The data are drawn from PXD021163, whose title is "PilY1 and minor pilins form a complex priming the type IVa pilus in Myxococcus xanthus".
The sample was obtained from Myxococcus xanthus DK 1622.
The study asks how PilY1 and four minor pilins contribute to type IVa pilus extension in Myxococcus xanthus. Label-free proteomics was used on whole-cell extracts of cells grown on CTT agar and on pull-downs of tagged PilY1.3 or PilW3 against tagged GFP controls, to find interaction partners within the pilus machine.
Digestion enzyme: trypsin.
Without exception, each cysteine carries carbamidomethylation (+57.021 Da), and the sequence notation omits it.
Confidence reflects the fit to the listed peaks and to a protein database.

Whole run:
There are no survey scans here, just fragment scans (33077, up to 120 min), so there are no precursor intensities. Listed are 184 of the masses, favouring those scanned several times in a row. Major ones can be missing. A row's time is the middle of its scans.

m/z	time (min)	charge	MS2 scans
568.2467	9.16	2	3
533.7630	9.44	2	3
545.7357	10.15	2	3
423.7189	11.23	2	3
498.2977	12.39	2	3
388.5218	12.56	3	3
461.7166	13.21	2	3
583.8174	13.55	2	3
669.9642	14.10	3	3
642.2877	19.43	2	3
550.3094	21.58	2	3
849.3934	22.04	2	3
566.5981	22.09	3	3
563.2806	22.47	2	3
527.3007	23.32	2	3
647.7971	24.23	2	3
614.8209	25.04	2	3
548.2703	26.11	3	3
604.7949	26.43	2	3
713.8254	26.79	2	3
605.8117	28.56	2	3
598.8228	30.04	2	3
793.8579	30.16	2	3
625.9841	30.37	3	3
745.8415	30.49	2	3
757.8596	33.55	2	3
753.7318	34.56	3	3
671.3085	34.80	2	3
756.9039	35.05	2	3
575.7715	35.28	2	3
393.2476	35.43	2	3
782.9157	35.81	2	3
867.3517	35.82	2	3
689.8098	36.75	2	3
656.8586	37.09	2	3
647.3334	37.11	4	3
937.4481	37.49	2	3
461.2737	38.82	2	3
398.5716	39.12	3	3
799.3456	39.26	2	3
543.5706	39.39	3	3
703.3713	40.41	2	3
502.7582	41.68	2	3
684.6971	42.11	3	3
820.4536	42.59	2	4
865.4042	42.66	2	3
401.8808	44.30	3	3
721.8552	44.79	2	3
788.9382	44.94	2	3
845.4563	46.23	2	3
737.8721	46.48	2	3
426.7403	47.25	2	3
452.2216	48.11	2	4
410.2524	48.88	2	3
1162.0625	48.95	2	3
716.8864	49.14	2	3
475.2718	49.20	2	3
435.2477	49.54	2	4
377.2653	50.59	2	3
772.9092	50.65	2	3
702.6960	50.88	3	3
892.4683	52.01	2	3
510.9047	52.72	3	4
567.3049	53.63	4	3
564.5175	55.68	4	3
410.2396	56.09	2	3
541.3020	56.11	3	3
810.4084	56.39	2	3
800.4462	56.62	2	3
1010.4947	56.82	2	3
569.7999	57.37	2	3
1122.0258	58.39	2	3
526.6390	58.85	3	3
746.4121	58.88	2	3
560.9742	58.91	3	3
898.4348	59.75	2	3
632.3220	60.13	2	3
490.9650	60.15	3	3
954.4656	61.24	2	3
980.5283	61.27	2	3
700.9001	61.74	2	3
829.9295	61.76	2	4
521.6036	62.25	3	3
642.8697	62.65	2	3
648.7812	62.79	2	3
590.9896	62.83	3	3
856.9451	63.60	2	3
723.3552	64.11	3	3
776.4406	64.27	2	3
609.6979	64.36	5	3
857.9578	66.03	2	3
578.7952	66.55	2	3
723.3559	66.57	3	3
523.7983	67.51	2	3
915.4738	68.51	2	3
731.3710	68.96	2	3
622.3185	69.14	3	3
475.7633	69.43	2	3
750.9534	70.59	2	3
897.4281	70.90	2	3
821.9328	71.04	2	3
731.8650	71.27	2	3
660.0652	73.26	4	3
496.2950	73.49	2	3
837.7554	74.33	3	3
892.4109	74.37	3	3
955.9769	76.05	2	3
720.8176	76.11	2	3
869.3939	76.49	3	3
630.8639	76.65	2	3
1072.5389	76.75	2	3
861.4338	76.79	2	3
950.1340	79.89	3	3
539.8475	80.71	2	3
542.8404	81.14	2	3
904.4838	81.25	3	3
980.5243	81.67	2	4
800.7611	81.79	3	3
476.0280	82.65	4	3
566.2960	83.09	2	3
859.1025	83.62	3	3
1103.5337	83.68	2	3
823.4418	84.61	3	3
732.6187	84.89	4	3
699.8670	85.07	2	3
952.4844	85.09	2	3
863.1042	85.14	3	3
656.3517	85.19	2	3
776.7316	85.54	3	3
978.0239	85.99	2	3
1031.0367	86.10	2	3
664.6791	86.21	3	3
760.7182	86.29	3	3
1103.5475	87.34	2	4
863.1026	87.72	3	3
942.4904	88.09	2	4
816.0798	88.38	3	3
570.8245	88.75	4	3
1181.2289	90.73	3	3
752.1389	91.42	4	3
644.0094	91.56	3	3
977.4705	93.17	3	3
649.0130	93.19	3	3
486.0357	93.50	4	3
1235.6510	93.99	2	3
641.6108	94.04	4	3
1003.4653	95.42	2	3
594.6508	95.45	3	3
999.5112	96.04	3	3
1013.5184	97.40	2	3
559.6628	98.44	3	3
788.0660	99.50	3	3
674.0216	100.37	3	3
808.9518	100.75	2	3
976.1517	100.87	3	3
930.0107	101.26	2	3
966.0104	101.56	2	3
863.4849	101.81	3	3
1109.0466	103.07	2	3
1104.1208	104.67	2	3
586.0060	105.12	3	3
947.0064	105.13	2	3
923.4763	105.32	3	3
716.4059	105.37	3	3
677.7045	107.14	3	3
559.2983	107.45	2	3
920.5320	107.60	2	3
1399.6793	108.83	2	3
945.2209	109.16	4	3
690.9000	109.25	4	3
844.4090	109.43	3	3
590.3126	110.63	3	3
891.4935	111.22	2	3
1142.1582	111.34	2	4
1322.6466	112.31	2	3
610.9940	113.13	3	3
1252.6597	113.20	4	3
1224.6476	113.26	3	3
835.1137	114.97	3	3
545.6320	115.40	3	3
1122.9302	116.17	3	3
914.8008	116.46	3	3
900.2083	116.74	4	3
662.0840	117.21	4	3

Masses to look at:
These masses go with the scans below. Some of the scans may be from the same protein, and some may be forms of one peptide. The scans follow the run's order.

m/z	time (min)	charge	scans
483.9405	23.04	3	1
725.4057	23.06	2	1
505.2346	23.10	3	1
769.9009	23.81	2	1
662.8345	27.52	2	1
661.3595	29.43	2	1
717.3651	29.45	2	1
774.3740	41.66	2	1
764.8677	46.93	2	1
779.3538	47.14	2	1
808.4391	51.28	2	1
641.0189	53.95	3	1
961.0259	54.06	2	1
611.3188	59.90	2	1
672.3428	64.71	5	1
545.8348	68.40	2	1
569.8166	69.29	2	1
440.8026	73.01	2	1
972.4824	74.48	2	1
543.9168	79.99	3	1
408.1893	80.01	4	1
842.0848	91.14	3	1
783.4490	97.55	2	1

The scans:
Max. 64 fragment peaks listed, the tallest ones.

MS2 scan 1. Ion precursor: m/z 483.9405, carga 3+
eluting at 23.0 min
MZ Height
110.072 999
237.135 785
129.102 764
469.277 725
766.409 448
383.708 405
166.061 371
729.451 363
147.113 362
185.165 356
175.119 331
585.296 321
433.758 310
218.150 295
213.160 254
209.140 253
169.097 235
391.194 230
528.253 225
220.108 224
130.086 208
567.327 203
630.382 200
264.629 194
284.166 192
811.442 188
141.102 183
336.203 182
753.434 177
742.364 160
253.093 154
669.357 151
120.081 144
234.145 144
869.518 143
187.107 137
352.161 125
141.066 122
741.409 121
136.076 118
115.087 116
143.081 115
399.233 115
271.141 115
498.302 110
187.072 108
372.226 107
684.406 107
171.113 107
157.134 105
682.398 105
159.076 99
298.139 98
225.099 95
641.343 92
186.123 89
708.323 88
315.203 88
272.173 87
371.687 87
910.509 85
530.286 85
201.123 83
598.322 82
Likeliest peptide: KAAQVSVPAEPPQK (99%)
From: Peptidase, M16 (Pitrilysin) family (MXAN_2092, Q1DAK2)
Identified fragments: 129.102 y1-H2O; 130.086 y1-NH3; 147.113 y1; 271.141 int AAQ; 284.166 b6-H2O^2; 298.139 int PAE; 372.226 y3; 383.708 y7^2; 399.233 b4; 469.277 y4; 498.302 b5; 567.327 b6-H2O; 598.322 y5; 669.357 y6; 684.406 b7; 766.409 y7

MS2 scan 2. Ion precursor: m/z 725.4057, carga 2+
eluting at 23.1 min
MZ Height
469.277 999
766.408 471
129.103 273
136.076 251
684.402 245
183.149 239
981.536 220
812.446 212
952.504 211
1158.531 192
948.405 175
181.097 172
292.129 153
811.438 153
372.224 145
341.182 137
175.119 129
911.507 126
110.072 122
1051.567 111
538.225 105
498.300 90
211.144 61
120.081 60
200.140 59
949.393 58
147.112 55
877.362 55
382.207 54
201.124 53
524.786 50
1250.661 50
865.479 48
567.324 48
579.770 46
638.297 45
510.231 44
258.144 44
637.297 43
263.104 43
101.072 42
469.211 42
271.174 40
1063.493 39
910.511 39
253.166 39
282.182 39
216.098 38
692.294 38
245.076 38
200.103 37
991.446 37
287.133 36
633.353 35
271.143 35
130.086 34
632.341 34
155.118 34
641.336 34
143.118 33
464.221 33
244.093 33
Same neutral mass as scan 1, in a different charge state and at about the same time. Shared peaks include that scan's b5, b7, y1, y3, y4 and y7.
Likeliest peptide: KAAQVSVPAEPPQK (99%)
From: Peptidase, M16 (Pitrilysin) family (MXAN_2092, Q1DAK2)
Identified fragments: 101.072 Q immonium; 129.103 y1-H2O; 130.086 y1-NH3; 147.112 y1; 200.103 int AQ; 200.140 b2; 253.166 b3-H2O; 258.144 y2-NH3; 271.174 b3; 372.224 y3; 382.207 b4-NH3; 469.277 y4; 498.300 b5; 567.324 b6-H2O; 684.402 b7; 766.408 y7; 865.479 y8; 952.504 y9; 981.536 b10; 1051.567 y10; 1250.661 y12

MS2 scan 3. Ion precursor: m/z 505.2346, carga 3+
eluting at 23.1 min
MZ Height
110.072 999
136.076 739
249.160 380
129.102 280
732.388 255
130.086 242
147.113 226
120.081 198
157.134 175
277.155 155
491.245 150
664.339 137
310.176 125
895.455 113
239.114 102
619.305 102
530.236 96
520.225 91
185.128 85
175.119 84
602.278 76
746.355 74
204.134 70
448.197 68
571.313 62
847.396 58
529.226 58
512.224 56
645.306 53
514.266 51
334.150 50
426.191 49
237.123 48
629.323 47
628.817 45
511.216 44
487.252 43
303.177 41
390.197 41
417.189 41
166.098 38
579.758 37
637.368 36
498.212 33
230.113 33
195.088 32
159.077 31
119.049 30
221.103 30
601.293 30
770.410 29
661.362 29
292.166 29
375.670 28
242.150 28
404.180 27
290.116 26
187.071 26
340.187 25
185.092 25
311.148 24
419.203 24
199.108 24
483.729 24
Likeliest peptide: HTYQHTTMGFYK (99%)
From: Peptidase, M16 (Pitrilysin) family (MXAN_2092, Q1DAK2)
Identified fragments: 110.072 H immonium; 120.081 F immonium; 129.102 y1-H2O; 130.086 y1-NH3; 136.076 Y immonium; 147.113 y1; 221.103 b2-H2O; 239.114 b2; 290.116 int TMG; 292.166 y2-H2O; 310.176 y2; 334.150 b5^2; 375.670 b6-H2O^2; 426.191 b7-H2O^2; 483.729 y8-H2O^2; 512.224 b4-H2O; 514.266 y4; 520.225 b9-H2O^2; 529.226 b9^2; 530.236 b4; 645.306 y5; 746.355 y6; 847.396 y7

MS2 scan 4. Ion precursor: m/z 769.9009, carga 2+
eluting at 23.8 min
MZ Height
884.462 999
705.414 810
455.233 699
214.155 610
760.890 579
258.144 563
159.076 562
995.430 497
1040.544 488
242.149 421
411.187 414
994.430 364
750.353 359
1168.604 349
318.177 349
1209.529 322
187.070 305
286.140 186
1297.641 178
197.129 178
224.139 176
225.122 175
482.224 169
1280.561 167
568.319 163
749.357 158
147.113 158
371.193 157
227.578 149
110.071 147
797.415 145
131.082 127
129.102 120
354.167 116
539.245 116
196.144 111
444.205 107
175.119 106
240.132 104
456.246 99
Likeliest peptide: QLEGAGVSSAAIHGNK (99%)
From: DEAD-box ATP-dependent RNA helicase RhpA (MXAN_4081, Q1D514)
Identified fragments: 110.071 H immonium; 129.102 y1-H2O; 131.082 int SA-CO; 147.113 y1; 159.076 int SA; 187.070 int EG; 214.155 a2; 224.139 b2-H2O; 225.122 b2-NH3; 242.149 b2; 318.177 y3; 354.167 b3-NH3; 371.193 b3; 411.187 b4-NH3; 455.233 y4; 482.224 b5-NH3; 539.245 b6-NH3; 568.319 y5; 760.890 precursor-H2O^2; 797.415 y8; 884.462 y9; 1040.544 y11; 1168.604 y13; 1297.641 y14

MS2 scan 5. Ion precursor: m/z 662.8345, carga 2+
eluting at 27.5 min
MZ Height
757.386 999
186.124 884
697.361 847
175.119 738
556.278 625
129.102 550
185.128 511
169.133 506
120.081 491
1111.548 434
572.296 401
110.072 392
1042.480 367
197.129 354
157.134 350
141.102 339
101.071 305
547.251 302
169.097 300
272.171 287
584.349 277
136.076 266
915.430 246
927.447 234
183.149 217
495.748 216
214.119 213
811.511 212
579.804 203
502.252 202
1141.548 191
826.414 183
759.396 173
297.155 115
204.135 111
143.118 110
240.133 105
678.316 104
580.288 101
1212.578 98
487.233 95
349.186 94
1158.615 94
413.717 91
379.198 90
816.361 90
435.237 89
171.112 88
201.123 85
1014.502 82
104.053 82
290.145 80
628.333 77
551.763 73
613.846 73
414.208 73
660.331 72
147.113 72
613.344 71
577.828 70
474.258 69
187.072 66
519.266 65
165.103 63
Likeliest peptide: NVPVVEDHPYR (99%)
From: DEAD-box ATP-dependent RNA helicase RhpA (MXAN_4081, Q1D514)
Identified fragments: 110.072 H immonium; 136.076 Y immonium; 175.119 y1; 186.124 a2; 214.119 b2; 435.237 y3; 556.278 y9^2; 572.296 y4; 816.361 y6; 915.430 y7; 1014.502 y8; 1111.548 y9
Probably mixed in: LNHHPVQM(ox)QMPIGAEDR, 3+, precursor 663.65. Ions: 290.145 y2; 502.252 b4; 547.251 y5; 660.331 y6; 757.386 y7

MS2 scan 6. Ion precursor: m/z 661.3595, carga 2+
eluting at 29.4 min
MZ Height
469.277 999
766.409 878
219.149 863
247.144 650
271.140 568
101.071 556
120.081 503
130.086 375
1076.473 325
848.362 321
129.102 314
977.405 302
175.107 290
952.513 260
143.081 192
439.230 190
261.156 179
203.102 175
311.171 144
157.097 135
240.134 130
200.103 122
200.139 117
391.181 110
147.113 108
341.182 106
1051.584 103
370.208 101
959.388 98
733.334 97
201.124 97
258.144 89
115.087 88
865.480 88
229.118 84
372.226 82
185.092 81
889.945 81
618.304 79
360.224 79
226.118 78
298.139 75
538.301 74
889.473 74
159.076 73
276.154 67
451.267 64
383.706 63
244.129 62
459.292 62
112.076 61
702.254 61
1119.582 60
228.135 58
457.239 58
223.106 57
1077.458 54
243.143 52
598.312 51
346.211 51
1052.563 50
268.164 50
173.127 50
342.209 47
Compared with scan 2, this peptide measures about 128.09 Da lighter. Shared peaks include that scan's y1, y3, y4, y7, y8, y9 and y10. Moved by the same mass: that scan's b3 to 143.081 (b2 here), b5 to 370.208 (b4 here).
Likeliest peptide: AAQVSVPAEPPQK (99%)
From: Peptidase, M16 (Pitrilysin) family (MXAN_2092, Q1DAK2)
Identified fragments: 101.071 Q immonium; 115.087 a2; 129.102 y1-H2O; 130.086 y1-NH3; 143.081 b2; 147.113 y1; 243.143 a3; 258.144 y2-NH3; 268.164 int VPA; 271.140 b3; 298.139 int PAE; 370.208 b4; 372.226 y3; 383.706 y7^2; 439.230 b5-H2O; 451.267 y4-H2O; 457.239 b5; 469.277 y4; 538.301 b6-H2O; 598.312 y5; 766.409 y7; 865.480 y8; 952.513 y9; 1051.584 y10

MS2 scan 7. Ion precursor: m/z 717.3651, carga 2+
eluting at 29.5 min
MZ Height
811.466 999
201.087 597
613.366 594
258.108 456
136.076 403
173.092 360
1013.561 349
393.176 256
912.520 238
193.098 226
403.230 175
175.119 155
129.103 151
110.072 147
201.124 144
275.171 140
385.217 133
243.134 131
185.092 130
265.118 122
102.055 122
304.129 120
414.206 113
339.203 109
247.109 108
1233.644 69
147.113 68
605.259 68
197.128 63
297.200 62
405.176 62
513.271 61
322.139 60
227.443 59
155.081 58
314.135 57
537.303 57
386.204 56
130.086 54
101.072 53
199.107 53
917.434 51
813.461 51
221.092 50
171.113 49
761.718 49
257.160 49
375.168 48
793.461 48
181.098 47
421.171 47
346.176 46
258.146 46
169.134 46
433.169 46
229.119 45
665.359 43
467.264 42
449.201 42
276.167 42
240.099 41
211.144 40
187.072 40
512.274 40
Likeliest peptide: AEGYTTPTPIQQK (99%)
From: DEAD-box ATP-dependent RNA helicase RhpA (MXAN_4081, Q1D514)
Identified fragments: 101.072 Q immonium; 102.055 E immonium; 129.103 y1-H2O; 130.086 y1-NH3; 136.076 Y immonium; 147.113 y1; 171.113 int TP-CO; 173.092 a2; 181.098 int TP-H2O; 187.072 int EG; 193.098 int GY-CO; 199.107 int TP; 201.087 b2; 211.144 int PI; 221.092 int GY; 240.099 b3-H2O; 247.109 int YT-H2O; 257.160 y2-H2O; 258.108 b3; 258.146 y2-NH3; 265.118 int YT; 275.171 y2; 304.129 int GYT-H2O; 322.139 int GYT; 339.203 int PIQ; 385.217 y3-H2O; 386.204 y3-NH3; 393.176 a4; 403.230 y3; 421.171 b4; 467.264 int PIQQ; 537.303 int PTPIQ; 605.259 b6-H2O; 613.366 y5; 665.359 int PTPIQQ; 793.461 y7-H2O; 811.466 y7; 912.520 y8; 1013.561 y9; 1233.644 y11

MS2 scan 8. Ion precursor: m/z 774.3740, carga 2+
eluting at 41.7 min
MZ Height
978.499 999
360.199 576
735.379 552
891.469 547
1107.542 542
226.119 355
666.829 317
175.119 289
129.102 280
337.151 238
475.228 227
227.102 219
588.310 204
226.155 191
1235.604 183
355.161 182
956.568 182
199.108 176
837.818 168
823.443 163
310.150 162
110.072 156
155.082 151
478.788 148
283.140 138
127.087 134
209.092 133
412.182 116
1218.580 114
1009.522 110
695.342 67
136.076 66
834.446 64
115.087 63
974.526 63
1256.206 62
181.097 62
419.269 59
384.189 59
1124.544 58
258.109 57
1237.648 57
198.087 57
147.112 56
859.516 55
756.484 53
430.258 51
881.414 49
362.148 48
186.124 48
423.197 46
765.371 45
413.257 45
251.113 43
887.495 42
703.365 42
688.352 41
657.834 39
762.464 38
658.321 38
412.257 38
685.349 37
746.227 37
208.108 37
Likeliest peptide: GTGPQESGVFLDGQR (99%)
From: TonB family protein (MXAN_0856, Q1DE06)
Identified fragments: 127.087 int GP-CO; 155.082 int GP; 175.119 y1; 198.087 b3-H2O; 226.119 int PQ; 258.109 int QE; 283.140 int GPQ; 337.151 int PQE-H2O; 355.161 int PQE; 360.199 y3; 384.189 int TGPQ; 412.182 int GPQE; 423.197 b5-H2O; 475.228 y4; 588.310 y5; 658.321 y12-NH3^2; 666.829 y12^2; 695.342 y13^2; 735.379 y6; 765.371 precursor-H2O^2; 834.446 y7; 891.469 y8; 978.499 y9; 1107.542 y10; 1218.580 y11-NH3; 1235.604 y11

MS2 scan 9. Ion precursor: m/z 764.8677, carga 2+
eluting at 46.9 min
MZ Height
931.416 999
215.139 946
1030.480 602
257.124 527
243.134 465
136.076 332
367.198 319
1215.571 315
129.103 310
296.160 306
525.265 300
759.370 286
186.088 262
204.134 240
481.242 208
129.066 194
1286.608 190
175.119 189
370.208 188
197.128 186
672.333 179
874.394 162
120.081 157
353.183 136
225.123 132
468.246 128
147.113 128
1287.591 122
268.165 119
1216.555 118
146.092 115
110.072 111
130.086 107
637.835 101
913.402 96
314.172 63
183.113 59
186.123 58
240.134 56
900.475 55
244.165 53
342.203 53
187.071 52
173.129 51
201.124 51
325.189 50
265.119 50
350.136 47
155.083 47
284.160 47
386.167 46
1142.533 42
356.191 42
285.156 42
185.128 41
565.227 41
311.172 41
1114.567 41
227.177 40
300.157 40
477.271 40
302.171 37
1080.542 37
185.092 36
Likeliest peptide: ELAGQVGDSFGTYGK (99%)
From: DEAD-box ATP-dependent RNA helicase RhpA (MXAN_4081, Q1D514)
Identified fragments: 120.081 F immonium; 129.066 int AG; 129.103 y1-H2O; 130.086 y1-NH3; 136.076 Y immonium; 147.113 y1; 185.128 int LA; 186.088 int GQ; 186.123 y2-H2O; 204.134 y2; 215.139 a2; 225.123 b2-H2O; 243.134 b2; 257.124 int AGQ; 265.119 int TY; 285.156 int GQV; 296.160 b3-H2O; 314.172 b3; 350.136 int DSF; 353.183 b4-H2O; 356.191 int AGQV; 367.198 y3; 370.208 int LAGQ; 468.246 y4; 481.242 b5-H2O; 525.265 y5; 672.333 y6; 759.370 y7; 874.394 y8; 913.402 y9-H2O; 931.416 y9; 1030.480 y10; 1215.571 y12; 1286.608 y13

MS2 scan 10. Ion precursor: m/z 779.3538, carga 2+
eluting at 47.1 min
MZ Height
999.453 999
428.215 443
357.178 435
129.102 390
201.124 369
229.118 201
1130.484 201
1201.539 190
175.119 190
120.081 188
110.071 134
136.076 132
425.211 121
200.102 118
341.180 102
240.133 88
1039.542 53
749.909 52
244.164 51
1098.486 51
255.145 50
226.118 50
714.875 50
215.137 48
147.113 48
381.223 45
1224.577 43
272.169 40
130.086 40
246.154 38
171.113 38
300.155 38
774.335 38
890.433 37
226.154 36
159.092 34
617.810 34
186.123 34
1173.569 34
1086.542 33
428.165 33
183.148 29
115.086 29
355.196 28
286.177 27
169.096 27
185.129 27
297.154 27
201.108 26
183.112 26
Likeliest peptide: DIQAMPQAYDYSR (99%)
From: Peptidase, M16 (Pitrilysin) family (MXAN_2092, Q1DAK2)
Identified fragments: 136.076 Y immonium; 175.119 y1; 200.102 int QA; 201.124 a2; 226.118 int PQ; 229.118 b2; 297.154 int PQA; 357.178 b3; 425.211 y3; 428.215 b4; 774.335 y6; 999.453 y8; 1130.484 y9; 1201.539 y10

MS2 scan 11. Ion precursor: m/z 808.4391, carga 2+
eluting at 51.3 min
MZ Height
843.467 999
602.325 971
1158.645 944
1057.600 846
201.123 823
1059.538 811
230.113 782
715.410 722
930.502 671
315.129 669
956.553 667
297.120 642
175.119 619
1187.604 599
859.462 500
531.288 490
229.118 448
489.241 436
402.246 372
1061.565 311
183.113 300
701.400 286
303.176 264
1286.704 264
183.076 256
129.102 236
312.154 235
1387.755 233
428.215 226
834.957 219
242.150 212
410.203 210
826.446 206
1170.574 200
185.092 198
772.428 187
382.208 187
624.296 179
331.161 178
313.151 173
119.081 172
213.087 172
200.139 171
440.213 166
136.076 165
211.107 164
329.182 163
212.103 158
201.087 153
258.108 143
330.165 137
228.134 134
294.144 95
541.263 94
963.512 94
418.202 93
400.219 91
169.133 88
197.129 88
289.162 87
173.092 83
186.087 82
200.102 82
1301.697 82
Likeliest peptide: EVTQTTLQLAEVQR (99%)
From: TonB family protein (MXAN_0856, Q1DE06)
Identified fragments: 175.119 y1; 200.139 int VQ-CO; 201.123 a2; 211.107 b2-H2O; 212.103 int TQ-H2O; 228.134 int VQ; 229.118 b2; 230.113 int TQ; 242.150 int LQ; 303.176 y2; 312.154 b3-H2O; 313.151 int TQT-H2O; 329.182 int VTQ; 330.165 b3; 331.161 int TQT; 402.246 y3; 440.213 b4-H2O; 531.288 y4; 541.263 b5-H2O; 602.325 y5; 715.410 y6; 826.446 y7-NH3; 843.467 y7; 956.553 y8; 1057.600 y9; 1158.645 y10; 1286.704 y11; 1387.755 y12
Probably mixed in: EANLQEASAVIAENR, 2+, precursor 807.91. Ions: 201.087 b2; 289.162 y2; 315.129 b3; 418.202 y3; 428.215 b4; 489.241 y4; 772.428 y7; 859.462 y8; 930.502 y9; 1059.538 y10; 1187.604 y11

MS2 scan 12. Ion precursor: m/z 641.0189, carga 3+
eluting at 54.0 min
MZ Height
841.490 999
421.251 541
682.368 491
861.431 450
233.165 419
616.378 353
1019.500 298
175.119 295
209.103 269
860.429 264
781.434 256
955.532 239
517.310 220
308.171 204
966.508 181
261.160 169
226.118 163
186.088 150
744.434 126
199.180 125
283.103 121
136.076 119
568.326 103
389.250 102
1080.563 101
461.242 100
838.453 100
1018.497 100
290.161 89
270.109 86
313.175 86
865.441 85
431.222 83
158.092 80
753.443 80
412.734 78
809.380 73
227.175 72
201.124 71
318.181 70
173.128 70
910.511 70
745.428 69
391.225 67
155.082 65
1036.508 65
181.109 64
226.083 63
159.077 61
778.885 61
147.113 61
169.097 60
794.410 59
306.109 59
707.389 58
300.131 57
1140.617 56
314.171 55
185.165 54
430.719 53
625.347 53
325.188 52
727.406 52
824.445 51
Likeliest peptide: HAVIFGGVGQNPQVQTLR (99%)
From: DEAD-box ATP-dependent RNA helicase RhpA (MXAN_4081, Q1D514)
Identified fragments: 158.092 y1-NH3; 175.119 y1; 181.109 a2; 186.088 int GQ; 209.103 b2; 226.118 int PQ; 233.165 int IF-CO; 261.160 int IF; 290.161 b3-H2O; 300.131 int GQN; 308.171 b3; 313.175 b6^2; 318.181 int IFG; 325.188 int PQV; 389.250 y3; 391.225 b8^2; 412.734 y7-NH3^2; 421.251 b4; 517.310 y4; 568.326 b5; 616.378 y5; 625.347 b6; 682.368 b7; 727.406 y6-NH3; 744.434 y6; 753.443 a8; 781.434 b8; 838.453 b9; 841.490 y7; 955.532 y8; 966.508 b10; 1080.563 b11; 1140.617 y10

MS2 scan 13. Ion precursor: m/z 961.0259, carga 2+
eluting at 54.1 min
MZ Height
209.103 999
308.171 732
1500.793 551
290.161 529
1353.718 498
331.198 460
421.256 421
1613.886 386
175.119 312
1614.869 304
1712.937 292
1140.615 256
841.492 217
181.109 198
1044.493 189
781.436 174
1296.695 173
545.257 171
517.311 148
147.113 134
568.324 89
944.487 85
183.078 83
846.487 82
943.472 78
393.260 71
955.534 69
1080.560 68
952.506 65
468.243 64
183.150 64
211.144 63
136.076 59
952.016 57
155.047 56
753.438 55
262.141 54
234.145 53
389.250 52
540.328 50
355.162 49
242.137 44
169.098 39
Same neutral mass as scan 12, at another charge and at about the same time. The peaks in common include scan 12's b8, b11, y1, y3, y4, y7, y8 and y10.
Likeliest peptide: HAVIFGGVGQNPQVQTLR (99%)
From: DEAD-box ATP-dependent RNA helicase RhpA (MXAN_4081, Q1D514)
Identified fragments: 175.119 y1; 181.109 a2; 209.103 b2; 290.161 b3-H2O; 308.171 b3; 389.250 y3; 393.260 a4; 421.256 b4; 517.311 y4; 540.328 a5; 568.324 b5; 753.438 a8; 781.436 b8; 841.492 y7; 952.016 precursor-H2O^2; 952.506 precursor-NH3^2; 955.534 y8; 1080.560 b11; 1140.615 y10; 1296.695 y12; 1353.718 y13; 1500.793 y14; 1613.886 y15; 1712.937 y16

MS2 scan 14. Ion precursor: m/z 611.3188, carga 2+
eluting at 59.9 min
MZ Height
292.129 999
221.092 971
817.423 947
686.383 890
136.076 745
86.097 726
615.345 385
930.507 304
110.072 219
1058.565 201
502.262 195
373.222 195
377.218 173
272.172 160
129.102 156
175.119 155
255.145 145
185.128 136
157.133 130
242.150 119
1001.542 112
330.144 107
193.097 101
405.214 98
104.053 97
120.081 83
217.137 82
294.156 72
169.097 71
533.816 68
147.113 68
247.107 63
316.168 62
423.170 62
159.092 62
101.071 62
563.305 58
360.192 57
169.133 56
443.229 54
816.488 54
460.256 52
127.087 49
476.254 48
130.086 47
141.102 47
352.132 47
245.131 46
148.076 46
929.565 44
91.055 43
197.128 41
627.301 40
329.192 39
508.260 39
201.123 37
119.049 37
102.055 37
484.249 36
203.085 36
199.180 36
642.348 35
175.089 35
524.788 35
Likeliest peptide: YGALMALETPR (99%)
From: Peptidase, M16 (Pitrilysin) family (MXAN_2092, Q1DAK2)
Identified fragments: 86.097 L/I immonium; 102.055 E immonium; 104.053 M immonium; 136.076 Y immonium; 157.133 int AL-CO; 175.089 int MA-CO; 175.119 y1; 185.128 int AL; 193.097 a2; 203.085 int MA; 217.137 int LM-CO; 221.092 b2; 242.150 int GAL; 245.131 int LM; 255.145 y2-NH3; 272.172 y2; 292.129 b3; 316.168 int ALM; 373.222 y3; 377.218 a4; 405.214 b4; 484.249 y4-H2O; 502.262 y4; 615.345 y5; 686.383 y6; 817.423 y7; 930.507 y8; 1001.542 y9; 1058.565 y10

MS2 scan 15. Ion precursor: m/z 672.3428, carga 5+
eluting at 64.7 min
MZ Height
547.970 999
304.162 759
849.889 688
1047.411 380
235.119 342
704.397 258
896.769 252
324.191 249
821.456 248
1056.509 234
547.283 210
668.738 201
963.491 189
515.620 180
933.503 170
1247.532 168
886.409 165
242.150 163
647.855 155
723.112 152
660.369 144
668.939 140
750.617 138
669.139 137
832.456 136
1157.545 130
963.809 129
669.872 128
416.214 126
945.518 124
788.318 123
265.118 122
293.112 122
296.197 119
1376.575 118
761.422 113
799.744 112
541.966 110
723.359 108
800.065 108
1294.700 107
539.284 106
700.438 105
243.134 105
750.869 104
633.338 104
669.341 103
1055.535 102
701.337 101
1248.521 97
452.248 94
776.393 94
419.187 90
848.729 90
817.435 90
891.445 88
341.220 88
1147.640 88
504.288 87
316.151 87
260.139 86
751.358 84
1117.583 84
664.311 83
Likeliest peptide: QLVESIGSDYSEHRDPHLFTLTATLKDER (99%)
From: Peptidase, M16 (Pitrilysin) family (MXAN_2092, Q1DAK2)
Identified fragments: 235.119 int PH; 242.150 b2; 304.162 y2; 316.151 int VES; 324.191 b3-NH3; 341.220 b3; 419.187 y3; 452.248 b4-H2O; 515.620 y13^3; 539.284 b5-H2O; 547.283 y4; 547.970 y14^3; 647.855 y11^2; 660.369 y5; 668.738 precursor-H2O^5; 668.939 precursor-NH3^5; 669.139 precursor-NH3^5 iso1; 669.341 precursor-NH3^5 iso2; 704.397 y12^2; 761.422 y6; 821.456 y14^2; 832.456 y7; 849.889 b15-H2O^2; 896.769 y23^3; 933.503 y8; 963.491 y25^3; 1147.640 y10; 1294.700 y11

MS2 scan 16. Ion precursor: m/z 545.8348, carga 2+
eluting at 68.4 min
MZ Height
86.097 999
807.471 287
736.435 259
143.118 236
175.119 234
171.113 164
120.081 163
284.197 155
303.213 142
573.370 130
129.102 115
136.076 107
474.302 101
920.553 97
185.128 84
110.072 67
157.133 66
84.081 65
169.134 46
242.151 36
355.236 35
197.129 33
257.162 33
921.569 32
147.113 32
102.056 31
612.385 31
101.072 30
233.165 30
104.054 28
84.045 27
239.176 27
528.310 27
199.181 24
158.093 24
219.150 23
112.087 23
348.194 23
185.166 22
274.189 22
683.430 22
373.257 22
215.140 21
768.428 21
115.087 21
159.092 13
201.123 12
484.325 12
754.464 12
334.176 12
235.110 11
Likeliest peptide: GIIAYVTVVR (99%)
From: Peptidase, M16 (Pitrilysin) family (MXAN_2092, Q1DAK2)
Identified fragments: 86.097 L/I immonium; 112.087 R-NH3 immonium; 136.076 Y immonium; 143.118 a2; 157.133 int IA-CO; 158.093 y1-NH3; 171.113 b2; 175.119 y1; 185.128 int IA; 201.123 int VT; 235.110 int AY; 257.162 y2-NH3; 274.189 y2; 284.197 b3; 334.176 int AYV; 348.194 int IAY; 355.236 b4; 373.257 y3; 474.302 y4; 573.370 y5; 736.435 y6; 807.471 y7; 920.553 y8

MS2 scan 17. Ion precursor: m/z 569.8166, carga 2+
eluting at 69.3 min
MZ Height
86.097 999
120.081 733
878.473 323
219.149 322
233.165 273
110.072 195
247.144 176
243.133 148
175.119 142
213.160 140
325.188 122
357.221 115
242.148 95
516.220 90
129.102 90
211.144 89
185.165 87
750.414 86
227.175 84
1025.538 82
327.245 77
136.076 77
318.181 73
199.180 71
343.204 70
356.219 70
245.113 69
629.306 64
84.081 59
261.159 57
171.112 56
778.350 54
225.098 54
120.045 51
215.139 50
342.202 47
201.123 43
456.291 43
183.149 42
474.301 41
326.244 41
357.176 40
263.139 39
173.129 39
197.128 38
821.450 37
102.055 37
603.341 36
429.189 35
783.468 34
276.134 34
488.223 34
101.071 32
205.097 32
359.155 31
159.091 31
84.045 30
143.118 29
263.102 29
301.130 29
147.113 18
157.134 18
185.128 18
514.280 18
Likeliest peptide: IFGAFETVVR (99%)
From: TonB family protein (MXAN_0856, Q1DE06)
Identified fragments: 84.045 E-H2O immonium; 86.097 L/I immonium; 102.055 E immonium; 120.081 F immonium; 173.129 int TV-CO; 175.119 y1; 201.123 int TV; 205.097 int FG; 233.165 a2; 261.159 b2; 276.134 int FGA; 318.181 b3; 456.291 y4-H2O; 474.301 y4; 603.341 y5; 750.414 y6; 821.450 y7; 878.473 y8; 1025.538 y9

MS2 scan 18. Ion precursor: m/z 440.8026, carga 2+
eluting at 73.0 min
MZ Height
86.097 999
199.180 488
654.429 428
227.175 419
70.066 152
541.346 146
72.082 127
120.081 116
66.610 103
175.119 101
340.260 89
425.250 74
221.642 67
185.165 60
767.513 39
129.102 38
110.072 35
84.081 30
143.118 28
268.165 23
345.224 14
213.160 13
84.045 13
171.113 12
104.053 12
Likeliest peptide: LLLVPGLR (99%)
From: TonB family protein (MXAN_0856, Q1DE06)
Identified fragments: 70.066 P immonium; 72.082 V immonium; 86.097 L/I immonium; 143.118 int GL-CO; 171.113 int GL; 175.119 y1; 185.165 int LV-CO; 199.180 a2; 213.160 int LV; 221.642 y4^2; 227.175 b2; 268.165 int PGL; 340.260 b3; 345.224 y3; 425.250 y4-NH3; 541.346 y5; 654.429 y6; 767.513 y7

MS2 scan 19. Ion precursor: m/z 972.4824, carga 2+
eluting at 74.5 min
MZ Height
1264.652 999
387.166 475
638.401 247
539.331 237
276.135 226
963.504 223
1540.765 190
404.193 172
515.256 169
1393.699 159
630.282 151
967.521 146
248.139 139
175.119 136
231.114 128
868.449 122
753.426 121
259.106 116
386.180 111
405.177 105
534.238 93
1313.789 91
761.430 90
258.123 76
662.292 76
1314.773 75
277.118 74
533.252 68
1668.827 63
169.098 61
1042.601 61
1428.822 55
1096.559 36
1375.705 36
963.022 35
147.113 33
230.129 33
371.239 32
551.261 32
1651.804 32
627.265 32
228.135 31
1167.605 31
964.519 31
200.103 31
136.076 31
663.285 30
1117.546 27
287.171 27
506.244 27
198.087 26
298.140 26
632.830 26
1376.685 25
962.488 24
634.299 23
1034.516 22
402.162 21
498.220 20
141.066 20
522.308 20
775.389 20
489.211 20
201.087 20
Likeliest peptide: QFQFEPAEVDDVPAPVR (99%)
From: TonB family protein (MXAN_0856, Q1DE06)
Identified fragments: 169.098 int PA; 175.119 y1; 201.087 int AE; 248.139 a2; 258.123 b2-H2O; 259.106 b2-NH3; 276.135 b2; 277.118 int FE; 298.140 int EPA; 371.239 y3; 386.180 b3-H2O; 387.166 b3-NH3; 404.193 b3; 405.177 int QFE; 522.308 y5-NH3; 533.252 b4-H2O; 534.238 b4-NH3; 539.331 y5; 551.261 b4; 627.265 int PAEVDD; 632.830 y12^2; 638.401 y6; 662.292 b5-H2O; 663.285 b5-NH3; 753.426 y7; 868.449 y8; 967.521 y9; 1096.559 y10; 1167.605 y11; 1264.652 y12; 1393.699 y13; 1540.765 y14; 1651.804 y15-NH3; 1668.827 y15

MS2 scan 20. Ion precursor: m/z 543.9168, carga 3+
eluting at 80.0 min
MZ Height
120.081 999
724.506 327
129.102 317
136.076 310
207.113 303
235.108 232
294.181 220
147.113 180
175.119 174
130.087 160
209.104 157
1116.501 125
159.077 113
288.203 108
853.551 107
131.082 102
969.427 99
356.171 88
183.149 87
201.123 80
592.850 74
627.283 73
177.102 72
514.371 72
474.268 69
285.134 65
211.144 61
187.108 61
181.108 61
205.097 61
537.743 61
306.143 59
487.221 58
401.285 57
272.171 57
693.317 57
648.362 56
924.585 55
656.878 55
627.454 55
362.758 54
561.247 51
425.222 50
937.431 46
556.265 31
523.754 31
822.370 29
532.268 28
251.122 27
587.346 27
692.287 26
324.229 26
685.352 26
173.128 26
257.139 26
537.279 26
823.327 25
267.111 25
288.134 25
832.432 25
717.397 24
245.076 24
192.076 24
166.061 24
Likeliest peptide: TGFAHFFEHMMFK (99%)
From: Peptidase, M16 (Pitrilysin) family (MXAN_2092, Q1DAK2)
Identified fragments: 120.081 F immonium; 129.102 y1-H2O; 130.087 y1-NH3; 131.082 a2; 147.113 y1; 159.077 b2; 288.134 b3-H2O; 294.181 y2; 306.143 b3; 356.171 int FAH; 425.222 y3; 537.743 b9^2; 556.265 y4; 561.247 int HFFE; 627.283 y9^2; 693.317 y5; 822.370 y6; 937.431 b8; 969.427 y7; 1116.501 y8
Probably mixed in: YAEPLLLLR, 2+, precursor 544.33. Ions: 175.119 y1; 235.108 b2; 288.203 y2; 401.285 y3; 514.371 y4; 627.454 y5; 724.506 y6; 853.551 y7; 924.585 y8

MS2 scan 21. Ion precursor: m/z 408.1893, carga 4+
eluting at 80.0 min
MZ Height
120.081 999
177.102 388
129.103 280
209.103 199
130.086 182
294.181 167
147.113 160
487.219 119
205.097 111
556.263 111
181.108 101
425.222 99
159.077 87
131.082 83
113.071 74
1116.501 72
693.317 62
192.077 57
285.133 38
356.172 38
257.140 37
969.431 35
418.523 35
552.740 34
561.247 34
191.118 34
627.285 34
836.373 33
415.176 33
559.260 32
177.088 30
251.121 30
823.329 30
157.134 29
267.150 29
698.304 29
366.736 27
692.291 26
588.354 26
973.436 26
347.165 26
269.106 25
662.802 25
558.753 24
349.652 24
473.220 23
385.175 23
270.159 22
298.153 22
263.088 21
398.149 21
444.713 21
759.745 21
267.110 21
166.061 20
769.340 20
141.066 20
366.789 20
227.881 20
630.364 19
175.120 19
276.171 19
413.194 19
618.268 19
Same neutral mass as scan 20, at another charge and at about the same time. Recurring here: scan 20's y1, y2, y3, y4, y5, y7, y8 and y9^2.
Likeliest peptide: TGFAHFFEHMMFK (99%)
From: Peptidase, M16 (Pitrilysin) family (MXAN_2092, Q1DAK2)
Identified fragments: 120.081 F immonium; 129.103 y1-H2O; 130.086 y1-NH3; 131.082 a2; 141.066 b2-H2O; 147.113 y1; 159.077 b2; 177.102 int GF-CO; 181.108 int AH-CO; 205.097 int GF; 209.103 int AH; 257.140 int HF-CO; 263.088 int MM; 267.110 int EH; 269.106 int HM; 276.171 y2-H2O; 285.133 int HF; 294.181 y2; 347.165 y5^2; 356.172 int FAH; 398.149 int EHM; 413.194 int GFAH; 418.523 y9^3; 425.222 y3; 556.263 y4; 558.753 y8^2; 561.247 int HFFE; 627.285 y9^2; 662.802 y10^2; 693.317 y5; 969.431 y7; 1116.501 y8

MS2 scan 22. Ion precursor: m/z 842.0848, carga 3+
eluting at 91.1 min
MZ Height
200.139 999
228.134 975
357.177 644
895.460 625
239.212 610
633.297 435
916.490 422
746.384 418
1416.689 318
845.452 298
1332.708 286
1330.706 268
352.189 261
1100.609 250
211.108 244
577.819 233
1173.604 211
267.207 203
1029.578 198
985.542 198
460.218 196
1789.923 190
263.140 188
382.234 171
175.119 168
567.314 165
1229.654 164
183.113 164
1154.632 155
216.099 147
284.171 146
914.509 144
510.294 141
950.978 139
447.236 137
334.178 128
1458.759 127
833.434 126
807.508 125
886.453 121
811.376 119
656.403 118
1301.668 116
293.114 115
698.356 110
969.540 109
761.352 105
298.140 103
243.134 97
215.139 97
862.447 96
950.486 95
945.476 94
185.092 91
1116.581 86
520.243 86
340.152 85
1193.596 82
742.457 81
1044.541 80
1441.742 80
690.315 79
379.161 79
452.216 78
Likeliest peptide: NLEYSQPSFQTEALAVLGEYHK (99%)
From: Peptidase, M16 (Pitrilysin) family (MXAN_2092, Q1DAK2)
Identified fragments: 185.092 int PS; 200.139 a2; 211.108 b2-NH3; 215.139 int LE-CO; 216.099 int SQ; 228.134 b2; 243.134 int LE; 284.171 y2; 293.114 int EY; 340.152 b3-NH3; 357.177 b3; 379.161 int YSQ; 447.236 y3; 460.218 int QPSF; 520.243 b4; 633.297 y5; 690.315 int PSFQTE; 746.384 y6; 845.452 y7; 886.453 y16-H2O^2; 895.460 y16^2; 916.490 y8; 950.486 y17-H2O^2; 950.978 y17-NH3^2; 1029.578 y9; 1100.609 y10; 1229.654 y11; 1330.706 y12; 1441.742 y13-NH3; 1458.759 y13; 1789.923 y16

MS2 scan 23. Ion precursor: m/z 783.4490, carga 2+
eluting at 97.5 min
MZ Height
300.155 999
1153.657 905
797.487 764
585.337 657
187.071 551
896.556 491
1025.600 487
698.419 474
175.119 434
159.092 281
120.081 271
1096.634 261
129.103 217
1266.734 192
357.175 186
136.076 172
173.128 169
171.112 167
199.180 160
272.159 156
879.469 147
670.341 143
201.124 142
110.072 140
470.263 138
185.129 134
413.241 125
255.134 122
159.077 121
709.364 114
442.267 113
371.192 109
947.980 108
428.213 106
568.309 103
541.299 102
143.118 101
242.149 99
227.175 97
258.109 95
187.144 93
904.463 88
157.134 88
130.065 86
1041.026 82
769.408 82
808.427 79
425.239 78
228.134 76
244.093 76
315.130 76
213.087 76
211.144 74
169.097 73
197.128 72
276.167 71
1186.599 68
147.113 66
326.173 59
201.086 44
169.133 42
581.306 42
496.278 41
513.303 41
Likeliest peptide: DALLGAEVVLPALER (99%)
From: TonB family protein (MXAN_0856, Q1DE06)
Identified fragments: 143.118 int LG-CO; 157.134 int AL-CO; 159.077 a2; 169.097 int PA; 171.112 int LG; 175.119 y1; 185.129 int AL; 187.071 b2; 199.180 int LL-CO; 201.086 int AE; 211.144 int LP; 227.175 int LL; 242.149 int LGA; 258.109 int GAE; 272.159 a3; 300.155 b3; 357.175 int GAEV; 371.192 int LGAE; 413.241 b4; 442.267 a5; 470.263 b5; 513.303 y9^2; 541.299 b6; 568.309 y5-NH3; 585.337 y5; 670.341 b7; 698.419 y6; 769.408 b8; 797.487 y7; 896.556 y8; 1025.600 y9; 1096.634 y10; 1153.657 y11; 1266.734 y12

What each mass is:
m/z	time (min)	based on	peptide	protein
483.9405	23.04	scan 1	KAAQVSVPAEPPQK	Peptidase, M16 (Pitrilysin) family (Q1DAK2)
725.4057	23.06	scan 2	KAAQVSVPAEPPQK	Peptidase, M16 (Pitrilysin) family (Q1DAK2)
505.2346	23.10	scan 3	HTYQHTTMGFYK	Peptidase, M16 (Pitrilysin) family (Q1DAK2)
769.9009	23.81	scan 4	QLEGAGVSSAAIHGNK	DEAD-box ATP-dependent RNA helicase RhpA (Q1D514)
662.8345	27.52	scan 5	NVPVVEDHPYR	DEAD-box ATP-dependent RNA helicase RhpA (Q1D514)
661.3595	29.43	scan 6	AAQVSVPAEPPQK	Peptidase, M16 (Pitrilysin) family (Q1DAK2)
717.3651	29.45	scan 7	AEGYTTPTPIQQK	DEAD-box ATP-dependent RNA helicase RhpA (Q1D514)
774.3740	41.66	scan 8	GTGPQESGVFLDGQR	TonB family protein (Q1DE06)
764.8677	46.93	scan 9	ELAGQVGDSFGTYGK	DEAD-box ATP-dependent RNA helicase RhpA (Q1D514)
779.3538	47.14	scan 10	DIQAMPQAYDYSR	Peptidase, M16 (Pitrilysin) family (Q1DAK2)
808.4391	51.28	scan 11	EVTQTTLQLAEVQR	TonB family protein (Q1DE06)
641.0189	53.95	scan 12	HAVIFGGVGQNPQVQTLR	DEAD-box ATP-dependent RNA helicase RhpA (Q1D514)
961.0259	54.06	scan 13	HAVIFGGVGQNPQVQTLR	DEAD-box ATP-dependent RNA helicase RhpA (Q1D514)
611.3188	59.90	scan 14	YGALMALETPR	Peptidase, M16 (Pitrilysin) family (Q1DAK2)
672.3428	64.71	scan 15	QLVESIGSDYSEHRDPHLFTLTATLKDER	Peptidase, M16 (Pitrilysin) family (Q1DAK2)
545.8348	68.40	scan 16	GIIAYVTVVR	Peptidase, M16 (Pitrilysin) family (Q1DAK2)
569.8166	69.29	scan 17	IFGAFETVVR	TonB family protein (Q1DE06)
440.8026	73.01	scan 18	LLLVPGLR	TonB family protein (Q1DE06)
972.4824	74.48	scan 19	QFQFEPAEVDDVPAPVR	TonB family protein (Q1DE06)
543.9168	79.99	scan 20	TGFAHFFEHMMFK	Peptidase, M16 (Pitrilysin) family (Q1DAK2)
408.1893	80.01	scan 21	TGFAHFFEHMMFK	Peptidase, M16 (Pitrilysin) family (Q1DAK2)
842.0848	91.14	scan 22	NLEYSQPSFQTEALAVLGEYHK	Peptidase, M16 (Pitrilysin) family (Q1DAK2)
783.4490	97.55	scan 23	DALLGAEVVLPALER	TonB family protein (Q1DE06)

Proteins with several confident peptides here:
- Scans 1, 2, 3, 6, 10, 14, 15, 16, 20, 21 and 22: 9 peptides of Peptidase, M16 (Pitrilysin) family (MXAN_2092, Q1DAK2). These scans cover residues 54-63, 75-87, 141-162, 183-207, 246-259, 318-346 and 381-391 of its 454 residues.
- Scans 4, 5, 7, 9, 12 and 13: 5 peptides of DEAD-box ATP-dependent RNA helicase RhpA (MXAN_4081, Q1D514). These scans cover residues 18-30, 85-99, 105-122, 263-278 and 366-376 of its 501 residues.
- Scans 8, 11, 17, 18, 19 and 23: 6 peptides of TonB family protein (MXAN_0856, Q1DE06). These scans cover residues 98-114, 156-170, 224-233, 240-253, 285-299 and 580-587 of its 871 residues.